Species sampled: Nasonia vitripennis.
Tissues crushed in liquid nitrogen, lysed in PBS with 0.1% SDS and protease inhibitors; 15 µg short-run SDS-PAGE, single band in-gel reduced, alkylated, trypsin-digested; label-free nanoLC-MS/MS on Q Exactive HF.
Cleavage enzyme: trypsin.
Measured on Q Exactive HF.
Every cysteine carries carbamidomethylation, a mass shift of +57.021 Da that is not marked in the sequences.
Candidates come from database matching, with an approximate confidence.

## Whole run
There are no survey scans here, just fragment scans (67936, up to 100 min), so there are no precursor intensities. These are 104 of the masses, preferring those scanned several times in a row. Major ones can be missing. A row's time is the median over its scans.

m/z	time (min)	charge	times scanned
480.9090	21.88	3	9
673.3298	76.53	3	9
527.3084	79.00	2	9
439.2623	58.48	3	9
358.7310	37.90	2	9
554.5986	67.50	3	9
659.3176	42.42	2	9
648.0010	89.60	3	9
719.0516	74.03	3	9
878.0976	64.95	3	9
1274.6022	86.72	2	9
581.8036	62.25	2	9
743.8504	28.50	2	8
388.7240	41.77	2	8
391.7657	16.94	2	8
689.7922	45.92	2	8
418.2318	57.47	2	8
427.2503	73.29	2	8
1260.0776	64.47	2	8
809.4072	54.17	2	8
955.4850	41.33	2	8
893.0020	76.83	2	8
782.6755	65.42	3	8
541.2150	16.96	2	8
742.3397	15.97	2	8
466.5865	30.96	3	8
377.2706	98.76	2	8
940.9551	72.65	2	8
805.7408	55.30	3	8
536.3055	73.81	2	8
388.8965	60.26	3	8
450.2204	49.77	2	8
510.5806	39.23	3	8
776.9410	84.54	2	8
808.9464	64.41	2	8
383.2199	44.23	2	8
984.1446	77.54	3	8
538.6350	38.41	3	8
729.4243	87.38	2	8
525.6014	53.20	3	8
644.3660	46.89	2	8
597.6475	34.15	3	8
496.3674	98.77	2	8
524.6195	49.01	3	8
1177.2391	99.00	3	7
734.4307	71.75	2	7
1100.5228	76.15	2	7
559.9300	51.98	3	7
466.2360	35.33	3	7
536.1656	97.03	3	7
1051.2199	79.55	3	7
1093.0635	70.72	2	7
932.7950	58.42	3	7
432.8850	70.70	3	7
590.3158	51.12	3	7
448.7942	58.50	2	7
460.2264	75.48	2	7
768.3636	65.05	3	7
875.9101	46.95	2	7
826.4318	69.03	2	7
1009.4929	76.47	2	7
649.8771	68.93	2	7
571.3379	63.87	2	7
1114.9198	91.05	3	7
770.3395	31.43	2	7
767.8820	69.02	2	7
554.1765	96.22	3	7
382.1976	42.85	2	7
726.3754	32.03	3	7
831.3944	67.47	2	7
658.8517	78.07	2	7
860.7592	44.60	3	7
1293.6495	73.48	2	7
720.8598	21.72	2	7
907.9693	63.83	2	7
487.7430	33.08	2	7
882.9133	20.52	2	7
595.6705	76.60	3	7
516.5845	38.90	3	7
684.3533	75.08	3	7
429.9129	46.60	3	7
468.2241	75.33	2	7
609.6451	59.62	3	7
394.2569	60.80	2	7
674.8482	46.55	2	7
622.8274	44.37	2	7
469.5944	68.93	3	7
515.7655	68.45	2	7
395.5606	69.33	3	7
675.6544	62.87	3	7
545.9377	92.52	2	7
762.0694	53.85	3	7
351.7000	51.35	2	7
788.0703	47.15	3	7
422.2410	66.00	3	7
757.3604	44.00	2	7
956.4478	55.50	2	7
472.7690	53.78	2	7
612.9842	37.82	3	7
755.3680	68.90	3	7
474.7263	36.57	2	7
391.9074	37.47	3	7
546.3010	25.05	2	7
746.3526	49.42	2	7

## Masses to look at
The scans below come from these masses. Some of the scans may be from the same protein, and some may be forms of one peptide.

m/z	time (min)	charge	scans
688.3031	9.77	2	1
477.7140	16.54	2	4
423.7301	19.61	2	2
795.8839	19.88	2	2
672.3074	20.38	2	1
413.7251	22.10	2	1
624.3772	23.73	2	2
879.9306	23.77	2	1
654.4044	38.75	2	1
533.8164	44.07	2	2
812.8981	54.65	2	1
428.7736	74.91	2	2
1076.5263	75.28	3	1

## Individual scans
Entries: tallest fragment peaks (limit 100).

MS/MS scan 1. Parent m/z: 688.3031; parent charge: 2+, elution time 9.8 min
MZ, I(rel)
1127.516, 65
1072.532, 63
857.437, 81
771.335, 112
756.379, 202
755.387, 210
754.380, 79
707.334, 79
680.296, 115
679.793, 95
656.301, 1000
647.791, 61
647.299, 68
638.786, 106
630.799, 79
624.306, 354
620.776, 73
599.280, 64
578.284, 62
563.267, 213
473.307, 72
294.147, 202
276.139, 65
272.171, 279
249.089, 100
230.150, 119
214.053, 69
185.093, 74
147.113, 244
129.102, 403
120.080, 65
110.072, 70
Best hit: TM[+15.9949]NNKGDGTFM[+15.9949]K
Estimated probability: 0.90
Source protein: Fatty acid desaturase domain-containing protein (100114730, A0A7M7T994)
Annotated peaks: {"147.11": "y1", "294.15": "y2", "599.28": "y5", "771.34": "y7", "1127.52": "y10", "249.09": "b2", "129.10": "y1-H2O", "230.15": "y2-CH4SO", "276.14": "y2-H2O", "707.33": "y7-CH4SO", "185.09": "b2-CH4SO", "656.30": "parent-CH4SO++", "679.79": "parent-NH3++", "120.08": "imm(F)", "680.30": "parent-NH3++ isotope"}

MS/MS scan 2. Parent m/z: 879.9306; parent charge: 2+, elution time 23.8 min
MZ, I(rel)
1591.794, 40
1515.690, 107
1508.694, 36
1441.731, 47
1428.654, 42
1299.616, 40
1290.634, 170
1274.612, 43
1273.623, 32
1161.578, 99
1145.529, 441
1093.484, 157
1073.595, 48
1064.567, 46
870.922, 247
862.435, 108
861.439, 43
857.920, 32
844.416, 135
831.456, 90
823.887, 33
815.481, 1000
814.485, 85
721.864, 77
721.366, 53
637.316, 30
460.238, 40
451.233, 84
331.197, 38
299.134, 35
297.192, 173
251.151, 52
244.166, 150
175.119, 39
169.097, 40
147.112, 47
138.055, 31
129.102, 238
Best hit: APNSVETETVRDESPK
Estimated probability: 0.99
Source protein: Fatty acid desaturase domain-containing protein (100114730, A0A7M7T994)
Annotated peaks: {"147.11": "y1", "244.17": "y2", "331.20": "y3", "460.24": "y4", "1161.58": "y10", "844.42": "y15++", "169.10": "b2", "1299.62": "b12", "1428.65": "b13", "1515.69": "b14", "129.10": "y1-H2O", "451.23": "b5-H2O", "870.92": "parent-H2O++", "299.13": "PNS internal"}

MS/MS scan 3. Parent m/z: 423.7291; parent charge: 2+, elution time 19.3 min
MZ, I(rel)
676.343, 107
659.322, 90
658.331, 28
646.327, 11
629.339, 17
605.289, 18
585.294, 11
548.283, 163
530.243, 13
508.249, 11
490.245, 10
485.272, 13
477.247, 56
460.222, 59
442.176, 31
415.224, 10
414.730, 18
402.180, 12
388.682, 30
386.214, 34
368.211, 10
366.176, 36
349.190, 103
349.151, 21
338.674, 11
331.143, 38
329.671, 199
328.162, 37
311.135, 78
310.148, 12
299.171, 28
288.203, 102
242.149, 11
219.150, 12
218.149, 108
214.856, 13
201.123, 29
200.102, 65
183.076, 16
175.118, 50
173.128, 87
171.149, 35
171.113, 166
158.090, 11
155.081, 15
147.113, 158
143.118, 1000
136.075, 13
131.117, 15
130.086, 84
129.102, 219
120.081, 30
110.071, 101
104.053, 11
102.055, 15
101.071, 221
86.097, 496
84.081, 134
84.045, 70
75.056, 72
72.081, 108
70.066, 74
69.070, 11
Best hit: GIQAQMAK
Estimated probability: 0.99
Source protein: Protein alan shepard (A0A7M7Q1M2)
Annotated peaks: {"147.11": "y1", "218.15": "y2", "349.19": "y3", "477.25": "y4", "548.28": "y5", "676.34": "y6", "338.67": "y6++", "171.11": "b2", "299.17": "b3", "129.10": "y1-H2O", "130.09": "y1-NH3", "201.12": "y2-NH3", "460.22": "y4-NH3", "659.32": "y6-NH3", "143.12": "a2", "200.10": "QA internal", "242.15": "IQ internal", "328.16": "QAQ internal", "331.14": "AQM internal", "402.18": "AQMA internal", "84.05": "imm(Q-NH3)", "84.08": "imm(K-NH3)", "86.10": "imm(L/I)", "101.07": "imm(Q)", "104.05": "imm(M)"}

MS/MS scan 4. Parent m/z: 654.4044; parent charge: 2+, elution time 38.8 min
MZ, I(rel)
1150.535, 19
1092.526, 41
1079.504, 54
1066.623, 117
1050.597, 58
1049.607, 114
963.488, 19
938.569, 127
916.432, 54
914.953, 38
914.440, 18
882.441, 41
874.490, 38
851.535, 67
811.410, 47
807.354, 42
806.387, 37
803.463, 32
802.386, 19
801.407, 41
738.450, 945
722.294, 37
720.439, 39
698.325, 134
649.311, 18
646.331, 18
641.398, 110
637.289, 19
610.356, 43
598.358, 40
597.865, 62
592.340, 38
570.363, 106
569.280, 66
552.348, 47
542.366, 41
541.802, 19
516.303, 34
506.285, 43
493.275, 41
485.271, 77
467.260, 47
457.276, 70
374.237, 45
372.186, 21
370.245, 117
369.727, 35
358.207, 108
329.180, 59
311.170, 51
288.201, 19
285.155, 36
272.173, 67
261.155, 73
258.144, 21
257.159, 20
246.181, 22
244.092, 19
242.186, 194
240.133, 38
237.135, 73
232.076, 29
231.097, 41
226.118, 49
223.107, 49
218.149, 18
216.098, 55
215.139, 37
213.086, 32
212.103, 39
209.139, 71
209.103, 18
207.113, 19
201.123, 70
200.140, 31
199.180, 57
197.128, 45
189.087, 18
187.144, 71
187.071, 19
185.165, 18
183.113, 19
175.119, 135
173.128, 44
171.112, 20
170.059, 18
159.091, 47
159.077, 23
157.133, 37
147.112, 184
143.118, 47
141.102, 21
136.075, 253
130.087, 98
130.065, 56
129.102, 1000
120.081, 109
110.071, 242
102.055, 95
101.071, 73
Best hit: LKQSLPPGLQVK
Estimated probability: 0.99
Source protein: Large ribosomal subunit protein eL38 (100118041, A0A7M7LV11)
Annotated peaks: {"147.11": "y1", "246.18": "y2", "374.24": "y3", "641.40": "y6", "738.45": "y7", "369.73": "y7++", "851.54": "y8", "938.57": "y9", "1066.62": "y10", "597.87": "y11++", "242.19": "b2", "370.25": "b3", "457.28": "b4", "570.36": "b5", "129.10": "y1-H2O", "130.09": "y1-NH3", "1049.61": "y10-NH3", "552.35": "b5-H2O", "542.37": "a5", "311.17": "QSL-H2O internal", "329.18": "QSL internal", "493.28": "PPGLQ internal", "592.34": "PPGLQV internal", "101.07": "imm(Q)"}
Likely interfering peptide: HVANFEIAYDAEKDPNK, charge 3, m/z 654.32; its peaks: b2 237.14, y2 261.16, y3 358.21, b5 569.28, b6 698.33, y7 801.41, b7 811.41, b8 882.44, y8 916.43, y9 1079.50, y10 1150.54

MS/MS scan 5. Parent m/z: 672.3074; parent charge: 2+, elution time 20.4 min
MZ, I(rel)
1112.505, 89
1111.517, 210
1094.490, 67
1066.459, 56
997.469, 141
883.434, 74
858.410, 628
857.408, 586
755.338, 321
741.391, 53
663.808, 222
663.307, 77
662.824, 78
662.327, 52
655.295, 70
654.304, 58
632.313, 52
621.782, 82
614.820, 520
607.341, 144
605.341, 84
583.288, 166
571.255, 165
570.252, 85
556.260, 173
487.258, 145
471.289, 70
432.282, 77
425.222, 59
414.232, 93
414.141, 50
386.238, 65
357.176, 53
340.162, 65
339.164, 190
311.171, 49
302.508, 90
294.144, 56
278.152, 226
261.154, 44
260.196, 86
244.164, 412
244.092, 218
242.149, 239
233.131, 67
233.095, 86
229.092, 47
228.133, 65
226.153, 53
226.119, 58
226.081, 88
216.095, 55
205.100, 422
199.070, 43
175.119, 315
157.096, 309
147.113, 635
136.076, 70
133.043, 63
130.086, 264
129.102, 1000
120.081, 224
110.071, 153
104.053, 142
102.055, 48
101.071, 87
Best hit: TMNNKGDGTFMK
Estimated probability: 0.99
Source protein: Fatty acid desaturase domain-containing protein (100114730, A0A7M7T994)
Annotated peaks: {"147.11": "y1", "278.15": "y2", "425.22": "y3", "583.29": "y5", "755.34": "y7", "883.43": "y8", "997.47": "y9", "1111.52": "y10", "556.26": "y10++", "621.78": "y11++", "233.10": "b2", "1066.46": "b10", "129.10": "y1-H2O", "130.09": "y1-NH3", "1094.49": "y10-NH3", "205.10": "a2", "663.31": "parent-H2O++", "104.05": "imm(M)", "120.08": "imm(F)"}

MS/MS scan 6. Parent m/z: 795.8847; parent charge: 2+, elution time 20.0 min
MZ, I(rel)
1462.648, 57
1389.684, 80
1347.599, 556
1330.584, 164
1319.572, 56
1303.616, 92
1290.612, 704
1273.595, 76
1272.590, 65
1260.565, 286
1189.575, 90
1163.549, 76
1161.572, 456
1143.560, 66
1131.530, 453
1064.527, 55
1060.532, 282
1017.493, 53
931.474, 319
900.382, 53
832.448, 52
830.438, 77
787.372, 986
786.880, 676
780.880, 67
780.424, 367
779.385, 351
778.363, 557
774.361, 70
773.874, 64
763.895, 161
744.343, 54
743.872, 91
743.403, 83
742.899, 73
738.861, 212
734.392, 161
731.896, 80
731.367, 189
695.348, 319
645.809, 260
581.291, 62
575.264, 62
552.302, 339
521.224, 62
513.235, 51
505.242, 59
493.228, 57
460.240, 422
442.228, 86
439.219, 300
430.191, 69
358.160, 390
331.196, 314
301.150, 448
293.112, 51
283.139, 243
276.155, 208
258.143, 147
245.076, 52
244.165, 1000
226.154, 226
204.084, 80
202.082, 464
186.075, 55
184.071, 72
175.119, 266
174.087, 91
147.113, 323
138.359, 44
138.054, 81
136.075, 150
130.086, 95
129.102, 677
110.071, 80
Relative to scan 2, the neutral mass is about 168.09 Da lighter. Recurring here: scan 2's y1, y2, y3, y4 and y10. Shifted by that mass: that scan's b12 to 1131.53 (b10 here), b13 to 1260.57 (b11 here), b14 to 1347.60 (b12 here).
Best hit: NSVETETVRDESPK
Estimated probability: 0.99
Source protein: Fatty acid desaturase domain-containing protein (100114730, A0A7M7T994)
Annotated peaks: {"147.11": "y1", "244.17": "y2", "331.20": "y3", "460.24": "y4", "575.26": "y5", "731.37": "y6", "830.44": "y7", "931.47": "y8", "1060.53": "y9", "1161.57": "y10", "581.29": "y10++", "1290.61": "y11", "645.81": "y11++", "1389.68": "y12", "695.35": "y12++", "738.86": "y13++", "202.08": "b2", "301.15": "b3", "430.19": "b4", "1131.53": "b10", "1260.57": "b11", "1347.60": "b12", "129.10": "y1-H2O", "130.09": "y1-NH3", "226.15": "y2-H2O", "442.23": "y4-H2O", "1143.56": "y10-H2O", "1272.59": "y11-H2O", "1273.60": "y11-NH3", "184.07": "b2-H2O", "283.14": "b3-H2O", "513.24": "b5-H2O", "1330.58": "b12-NH3", "174.09": "a2", "786.88": "parent-H2O++", "787.37": "parent-NH3++", "245.08": "DE internal"}

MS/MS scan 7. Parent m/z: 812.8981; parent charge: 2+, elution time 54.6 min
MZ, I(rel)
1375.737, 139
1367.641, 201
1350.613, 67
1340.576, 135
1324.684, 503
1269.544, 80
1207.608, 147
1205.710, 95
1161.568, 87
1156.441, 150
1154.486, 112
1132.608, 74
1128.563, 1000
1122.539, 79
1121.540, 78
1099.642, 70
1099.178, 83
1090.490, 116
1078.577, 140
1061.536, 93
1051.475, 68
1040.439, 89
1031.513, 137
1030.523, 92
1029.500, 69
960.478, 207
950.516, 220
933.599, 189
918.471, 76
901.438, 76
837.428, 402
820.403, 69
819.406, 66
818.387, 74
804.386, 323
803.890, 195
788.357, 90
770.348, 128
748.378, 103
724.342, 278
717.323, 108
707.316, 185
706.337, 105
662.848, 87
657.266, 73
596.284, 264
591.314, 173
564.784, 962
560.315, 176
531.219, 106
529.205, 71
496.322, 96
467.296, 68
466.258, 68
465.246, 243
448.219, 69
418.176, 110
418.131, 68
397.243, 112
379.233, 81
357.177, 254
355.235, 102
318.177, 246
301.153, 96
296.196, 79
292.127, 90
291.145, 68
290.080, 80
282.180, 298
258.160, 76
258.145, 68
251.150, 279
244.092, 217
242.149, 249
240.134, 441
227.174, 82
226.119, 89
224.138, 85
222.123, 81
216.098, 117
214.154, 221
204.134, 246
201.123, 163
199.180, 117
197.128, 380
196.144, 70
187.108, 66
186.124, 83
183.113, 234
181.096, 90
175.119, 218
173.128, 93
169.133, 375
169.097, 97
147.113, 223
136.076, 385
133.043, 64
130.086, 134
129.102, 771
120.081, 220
Best hit: EKCEQIIQMFNGK
Estimated probability: 0.99
Source protein: Protein alan shepard (A0A7M7Q1M2)
Annotated peaks: {"147.11": "y1", "204.13": "y2", "318.18": "y3", "465.25": "y4", "596.28": "y5", "724.34": "y6", "837.43": "y7", "950.52": "y8", "1078.58": "y9", "1207.61": "y10", "1367.64": "y11", "748.38": "y12++", "258.15": "b2", "418.18": "b3", "788.36": "b6", "901.44": "b7", "1029.50": "b8", "129.10": "y1-H2O", "130.09": "y1-NH3", "186.12": "y2-H2O", "187.11": "y2-NH3", "301.15": "y3-NH3", "448.22": "y4-NH3", "707.32": "y6-NH3", "820.40": "y7-NH3", "1061.54": "y9-NH3", "1350.61": "y11-NH3", "240.13": "b2-H2O", "529.21": "b4-H2O", "657.27": "b5-H2O", "770.35": "b6-H2O", "803.89": "parent-H2O++", "804.39": "parent-NH3++", "355.24": "QII internal", "531.22": "CEQI internal", "120.08": "imm(F)", "133.04": "imm(C(cam))"}
Likely interfering peptide: VTVPVPAGVEDGQTVR, charge 2, m/z 812.44; its peaks: y1 175.12, b2 201.12, b4 397.24, y5 560.32, y9 960.48, y10 1031.51, y11 1128.56, y13 1324.68

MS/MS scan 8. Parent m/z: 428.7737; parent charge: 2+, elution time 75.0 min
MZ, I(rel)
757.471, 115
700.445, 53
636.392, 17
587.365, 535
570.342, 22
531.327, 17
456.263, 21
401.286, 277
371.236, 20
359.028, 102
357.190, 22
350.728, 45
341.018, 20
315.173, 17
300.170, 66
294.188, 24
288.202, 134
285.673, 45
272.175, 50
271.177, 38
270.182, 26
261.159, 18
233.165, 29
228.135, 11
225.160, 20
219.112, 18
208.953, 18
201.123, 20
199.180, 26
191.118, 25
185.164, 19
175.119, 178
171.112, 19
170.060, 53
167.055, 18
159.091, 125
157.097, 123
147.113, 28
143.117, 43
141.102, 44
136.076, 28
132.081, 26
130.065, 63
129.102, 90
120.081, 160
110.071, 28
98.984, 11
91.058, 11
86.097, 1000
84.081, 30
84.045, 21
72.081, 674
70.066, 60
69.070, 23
Best hit: VGIWLIR
Estimated probability: 0.99
Source protein: Protein alan shepard (A0A7M7Q1M2)
Annotated peaks: {"175.12": "y1", "288.20": "y2", "401.29": "y3", "587.37": "y4", "294.19": "y4++", "700.45": "y5", "350.73": "y5++", "757.47": "y6", "157.10": "b2", "270.18": "b3", "456.26": "b4", "271.18": "y2-NH3", "570.34": "y4-NH3", "285.67": "y4-NH3++", "129.10": "a2", "143.12": "GI-CO internal", "171.11": "GI internal", "272.18": "IW-CO internal", "300.17": "IW internal", "357.19": "GIW internal", "72.08": "imm(V)", "86.10": "imm(L/I)", "159.09": "imm(W)"}

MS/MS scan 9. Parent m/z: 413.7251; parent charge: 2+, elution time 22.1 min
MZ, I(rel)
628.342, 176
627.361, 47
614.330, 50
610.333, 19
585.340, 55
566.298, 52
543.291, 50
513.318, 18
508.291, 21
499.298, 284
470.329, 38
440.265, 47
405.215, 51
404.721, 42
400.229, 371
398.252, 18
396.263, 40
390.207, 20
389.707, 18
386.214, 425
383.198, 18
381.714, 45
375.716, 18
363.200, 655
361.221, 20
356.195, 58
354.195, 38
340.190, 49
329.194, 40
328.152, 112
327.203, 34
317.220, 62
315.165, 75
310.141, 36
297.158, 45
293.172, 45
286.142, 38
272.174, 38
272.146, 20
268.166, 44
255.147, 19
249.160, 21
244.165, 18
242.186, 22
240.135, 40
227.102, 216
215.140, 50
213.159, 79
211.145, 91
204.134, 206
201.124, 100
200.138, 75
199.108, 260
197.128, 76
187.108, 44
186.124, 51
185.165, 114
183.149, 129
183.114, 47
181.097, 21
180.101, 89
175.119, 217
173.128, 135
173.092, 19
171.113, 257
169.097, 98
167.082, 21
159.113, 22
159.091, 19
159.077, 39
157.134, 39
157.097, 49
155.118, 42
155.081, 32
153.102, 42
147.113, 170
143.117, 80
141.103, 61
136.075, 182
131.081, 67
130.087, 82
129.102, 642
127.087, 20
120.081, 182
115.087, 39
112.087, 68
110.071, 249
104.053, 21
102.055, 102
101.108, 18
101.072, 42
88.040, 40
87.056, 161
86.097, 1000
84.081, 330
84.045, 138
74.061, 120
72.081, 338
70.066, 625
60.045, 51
Best hit: TPEIGGPR
Estimated probability: 0.99
Source protein: Fatty acid desaturase domain-containing protein (100114730, A0A7M7T994)
Annotated peaks: {"175.12": "y1", "272.17": "y2", "329.19": "y3", "386.21": "y4", "499.30": "y5", "628.34": "y6", "363.20": "y7++", "199.11": "b2", "328.15": "b3", "255.15": "y2-NH3", "610.33": "y6-H2O", "354.20": "y7-H2O++", "181.10": "b2-H2O", "310.14": "b3-H2O", "74.06": "a1", "171.11": "a2", "404.72": "parent-H2O++", "405.22": "parent-NH3++", "127.09": "GP-CO internal", "155.08": "GP internal", "227.10": "PE internal", "70.07": "imm(P)", "84.05": "imm(E-H2O)", "86.10": "imm(L/I)", "102.06": "imm(E)", "112.09": "imm(R-NH3)"}

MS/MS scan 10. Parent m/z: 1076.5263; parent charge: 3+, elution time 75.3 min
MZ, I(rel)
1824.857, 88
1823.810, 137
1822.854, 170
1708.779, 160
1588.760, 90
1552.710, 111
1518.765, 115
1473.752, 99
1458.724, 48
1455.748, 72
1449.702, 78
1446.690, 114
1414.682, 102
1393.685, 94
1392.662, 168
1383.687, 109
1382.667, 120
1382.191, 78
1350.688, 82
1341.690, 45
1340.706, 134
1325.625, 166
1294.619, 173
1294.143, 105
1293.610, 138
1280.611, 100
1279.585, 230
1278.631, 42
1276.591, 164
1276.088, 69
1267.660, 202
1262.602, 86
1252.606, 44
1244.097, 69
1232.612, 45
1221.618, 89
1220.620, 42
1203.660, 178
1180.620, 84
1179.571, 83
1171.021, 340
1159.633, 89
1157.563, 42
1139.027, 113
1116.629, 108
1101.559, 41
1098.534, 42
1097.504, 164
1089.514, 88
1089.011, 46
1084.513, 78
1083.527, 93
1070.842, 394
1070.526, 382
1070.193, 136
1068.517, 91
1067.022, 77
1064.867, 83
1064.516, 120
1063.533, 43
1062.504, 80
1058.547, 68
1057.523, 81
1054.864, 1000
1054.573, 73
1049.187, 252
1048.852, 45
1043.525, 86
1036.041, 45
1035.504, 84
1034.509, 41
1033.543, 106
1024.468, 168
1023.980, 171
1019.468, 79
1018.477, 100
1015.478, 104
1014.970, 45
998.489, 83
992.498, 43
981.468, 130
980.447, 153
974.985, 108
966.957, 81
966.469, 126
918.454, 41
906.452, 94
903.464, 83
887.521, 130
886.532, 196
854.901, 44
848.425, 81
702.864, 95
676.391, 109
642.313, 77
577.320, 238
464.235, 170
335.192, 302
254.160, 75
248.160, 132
Best hit: none found

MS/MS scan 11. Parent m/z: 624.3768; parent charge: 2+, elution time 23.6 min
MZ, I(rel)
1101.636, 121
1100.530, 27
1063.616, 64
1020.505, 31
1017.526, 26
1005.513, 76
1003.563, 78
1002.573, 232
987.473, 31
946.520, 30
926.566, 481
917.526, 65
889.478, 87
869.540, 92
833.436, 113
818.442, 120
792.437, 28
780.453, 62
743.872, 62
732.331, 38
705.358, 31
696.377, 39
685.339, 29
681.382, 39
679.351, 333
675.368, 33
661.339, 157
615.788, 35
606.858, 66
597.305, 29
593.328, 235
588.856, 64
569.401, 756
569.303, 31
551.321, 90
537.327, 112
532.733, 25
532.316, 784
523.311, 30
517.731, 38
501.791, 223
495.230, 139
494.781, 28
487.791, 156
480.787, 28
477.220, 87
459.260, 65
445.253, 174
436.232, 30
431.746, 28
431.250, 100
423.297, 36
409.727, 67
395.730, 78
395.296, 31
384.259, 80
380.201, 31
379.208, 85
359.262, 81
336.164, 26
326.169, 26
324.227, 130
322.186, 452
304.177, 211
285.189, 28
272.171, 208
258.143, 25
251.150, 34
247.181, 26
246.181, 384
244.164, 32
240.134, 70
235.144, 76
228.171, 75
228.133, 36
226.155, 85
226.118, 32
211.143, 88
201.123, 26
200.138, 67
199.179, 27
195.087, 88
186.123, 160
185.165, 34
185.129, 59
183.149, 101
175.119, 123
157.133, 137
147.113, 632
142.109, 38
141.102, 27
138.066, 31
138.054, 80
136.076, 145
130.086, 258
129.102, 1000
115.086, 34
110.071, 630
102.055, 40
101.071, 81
Best hit: ALHGGKDPLLVK
Estimated probability: 0.99
Source protein: Protein alan shepard (A0A7M7Q1M2)
Annotated peaks: {"147.11": "y1", "246.18": "y2", "359.26": "y3", "569.40": "y5", "869.54": "y8", "926.57": "y9", "1063.62": "y10", "532.32": "y10++", "588.86": "y11++", "185.13": "b2", "322.19": "b3", "379.21": "b4", "436.23": "b5", "679.35": "b7", "889.48": "b9", "445.25": "b9++", "1002.57": "b10", "501.79": "b10++", "1101.64": "b11", "551.32": "b11++", "129.10": "y1-H2O", "130.09": "y1-NH3", "228.17": "y2-H2O", "523.31": "y10-H2O++", "304.18": "b3-H2O", "661.34": "b7-H2O", "157.13": "a2", "183.15": "PL-CO internal", "186.12": "GK internal", "195.09": "HG internal", "211.14": "PL internal", "251.15": "LH internal", "324.23": "PLL internal", "326.17": "DPL internal", "380.20": "HGGK internal", "423.30": "PLLV internal", "110.07": "imm(H)"}
Likely interfering peptide: VGKVDADPAAIHAHGNGLK, charge 3, m/z 624.00; its peaks: b3 285.19, b4 384.26, y7 696.38, y8 833.44, y9 946.52

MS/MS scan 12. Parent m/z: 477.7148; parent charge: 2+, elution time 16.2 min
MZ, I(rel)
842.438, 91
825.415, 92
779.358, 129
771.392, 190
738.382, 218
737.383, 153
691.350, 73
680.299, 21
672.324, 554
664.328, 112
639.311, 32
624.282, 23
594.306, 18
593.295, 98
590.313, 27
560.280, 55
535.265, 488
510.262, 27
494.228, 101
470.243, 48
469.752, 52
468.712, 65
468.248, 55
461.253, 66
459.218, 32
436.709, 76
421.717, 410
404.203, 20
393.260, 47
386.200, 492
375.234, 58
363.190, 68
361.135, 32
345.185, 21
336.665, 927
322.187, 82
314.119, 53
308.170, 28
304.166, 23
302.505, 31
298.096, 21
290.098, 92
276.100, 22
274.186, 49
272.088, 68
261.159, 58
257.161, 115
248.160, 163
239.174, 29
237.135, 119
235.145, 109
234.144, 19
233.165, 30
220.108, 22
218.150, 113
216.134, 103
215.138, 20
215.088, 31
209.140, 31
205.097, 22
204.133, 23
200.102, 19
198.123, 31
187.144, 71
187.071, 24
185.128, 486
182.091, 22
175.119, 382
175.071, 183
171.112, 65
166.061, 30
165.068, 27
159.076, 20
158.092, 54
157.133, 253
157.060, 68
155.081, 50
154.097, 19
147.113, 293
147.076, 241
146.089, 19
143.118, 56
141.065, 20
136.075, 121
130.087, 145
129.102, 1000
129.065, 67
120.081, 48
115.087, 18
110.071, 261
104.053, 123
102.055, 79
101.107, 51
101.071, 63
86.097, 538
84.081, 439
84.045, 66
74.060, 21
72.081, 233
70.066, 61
Best hit: SSDAVMDTK selected as M+1
Estimated probability: 0.99
Source protein: Fatty acid desaturase domain-containing protein (100114730, A0A7M7T994)
Annotated peaks: {"147.11": "y1", "248.16": "y2", "363.19": "y3", "494.23": "y4", "593.30": "y5", "664.33": "y6", "779.36": "y7", "175.07": "b2", "290.10": "b3", "361.14": "b4", "129.10": "y1-H2O", "130.09": "y1-NH3", "157.06": "b2-H2O", "272.09": "b3-H2O", "147.08": "a2", "72.08": "imm(V)", "74.06": "imm(T)", "84.08": "imm(K-NH3)", "101.11": "imm(K)", "104.05": "imm(M)"}

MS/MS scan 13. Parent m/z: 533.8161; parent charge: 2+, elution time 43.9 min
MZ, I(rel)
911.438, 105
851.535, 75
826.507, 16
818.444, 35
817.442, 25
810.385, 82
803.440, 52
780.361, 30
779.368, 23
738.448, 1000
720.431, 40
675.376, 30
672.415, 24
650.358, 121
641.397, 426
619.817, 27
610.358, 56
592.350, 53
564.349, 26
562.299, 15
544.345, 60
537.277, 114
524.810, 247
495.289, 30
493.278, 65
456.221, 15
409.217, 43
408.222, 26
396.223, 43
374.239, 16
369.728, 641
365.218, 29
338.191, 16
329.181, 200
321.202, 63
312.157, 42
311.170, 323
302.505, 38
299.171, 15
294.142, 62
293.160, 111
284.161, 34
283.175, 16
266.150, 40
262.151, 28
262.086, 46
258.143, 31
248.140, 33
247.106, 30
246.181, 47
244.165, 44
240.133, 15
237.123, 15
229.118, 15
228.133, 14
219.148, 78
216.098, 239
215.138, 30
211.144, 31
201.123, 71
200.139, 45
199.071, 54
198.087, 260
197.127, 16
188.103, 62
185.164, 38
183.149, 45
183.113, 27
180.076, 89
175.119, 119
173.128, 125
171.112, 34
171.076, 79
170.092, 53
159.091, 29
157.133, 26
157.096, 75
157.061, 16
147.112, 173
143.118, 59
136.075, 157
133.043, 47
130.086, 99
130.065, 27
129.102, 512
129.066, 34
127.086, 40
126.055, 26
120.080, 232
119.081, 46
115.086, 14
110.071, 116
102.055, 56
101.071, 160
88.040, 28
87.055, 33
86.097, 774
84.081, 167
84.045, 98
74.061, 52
Relative to scan 4, the neutral mass is about 241.18 Da lighter. Recurring here: scan 4's y1, y2, y3, y6, y7, y7++ and y8. Moved by the same mass: that scan's b4 to 216.10 (b2 here), b5 to 329.18 (b3 here).
Best hit: QSLPPGLQVK
Estimated probability: 0.99
Source protein: Large ribosomal subunit protein eL38 (100118041, A0A7M7LV11)
Annotated peaks: {"147.11": "y1", "246.18": "y2", "374.24": "y3", "544.35": "y5", "641.40": "y6", "321.20": "y6++", "738.45": "y7", "369.73": "y7++", "851.54": "y8", "216.10": "b2", "329.18": "b3", "129.10": "y1-H2O", "130.09": "y1-NH3", "198.09": "b2-H2O", "199.07": "b2-NH3", "311.17": "b3-H2O", "312.16": "b3-NH3", "408.22": "b4-H2O", "562.30": "b6-H2O", "675.38": "b7-H2O", "803.44": "b8-H2O", "101.07": "a1", "188.10": "a2", "524.81": "parent-H2O++", "143.12": "GL-CO internal", "171.11": "GL internal", "173.13": "SL-CO internal", "183.11": "SL-H2O internal", "183.15": "LP-CO internal", "200.14": "QV-CO internal", "201.12": "SL internal", "211.14": "LP internal", "228.13": "QV internal", "299.17": "GLQ internal", "365.22": "LPPG internal", "396.22": "PGLQ internal", "493.28": "PPGLQ internal", "495.29": "PGLQV internal", "84.05": "imm(Q-NH3)", "84.08": "imm(K-NH3)", "86.10": "imm(L/I)"}

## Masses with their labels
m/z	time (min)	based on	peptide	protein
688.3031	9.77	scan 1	TM[+15.9949]NNKGDGTFM[+15.9949]K	Fatty acid desaturase domain-containing protein (A0A7M7T994)
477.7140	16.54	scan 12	SSDAVMDTK selected as M+1	Fatty acid desaturase domain-containing protein (A0A7M7T994)
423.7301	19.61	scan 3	GIQAQMAK	Protein alan shepard (A0A7M7Q1M2)
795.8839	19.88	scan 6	NSVETETVRDESPK	Fatty acid desaturase domain-containing protein (A0A7M7T994)
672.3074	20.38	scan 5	TMNNKGDGTFMK	Fatty acid desaturase domain-containing protein (A0A7M7T994)
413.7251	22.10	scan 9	TPEIGGPR	Fatty acid desaturase domain-containing protein (A0A7M7T994)
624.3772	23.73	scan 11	ALHGGKDPLLVK	Protein alan shepard (A0A7M7Q1M2)
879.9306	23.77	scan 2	APNSVETETVRDESPK	Fatty acid desaturase domain-containing protein (A0A7M7T994)
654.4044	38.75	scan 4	LKQSLPPGLQVK	Large ribosomal subunit protein eL38 (A0A7M7LV11)
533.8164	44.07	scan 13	QSLPPGLQVK	Large ribosomal subunit protein eL38 (A0A7M7LV11)
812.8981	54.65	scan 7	EKCEQIIQMFNGK	Protein alan shepard (A0A7M7Q1M2)
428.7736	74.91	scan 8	VGIWLIR	Protein alan shepard (A0A7M7Q1M2)
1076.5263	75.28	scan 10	unlabelled	-

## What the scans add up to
- Scans 1, 2, 5, 6, 9 and 12: 5 peptides of Fatty acid desaturase domain-containing protein (100114730, A0A7M7T994). These scans cover residues 15-39, 288-295 and 326-337 of its 341 residues.
- Scans 3, 7, 8 and 11: 4 peptides of Protein alan shepard (A0A7M7Q1M2). These scans cover residues 305-319 and 390-414 of its 593 residues.
- Scans 4 and 13: 2 peptides of Large ribosomal subunit protein eL38 (100118041, A0A7M7LV11). These scans cover residues 56-67 of its 75 residues.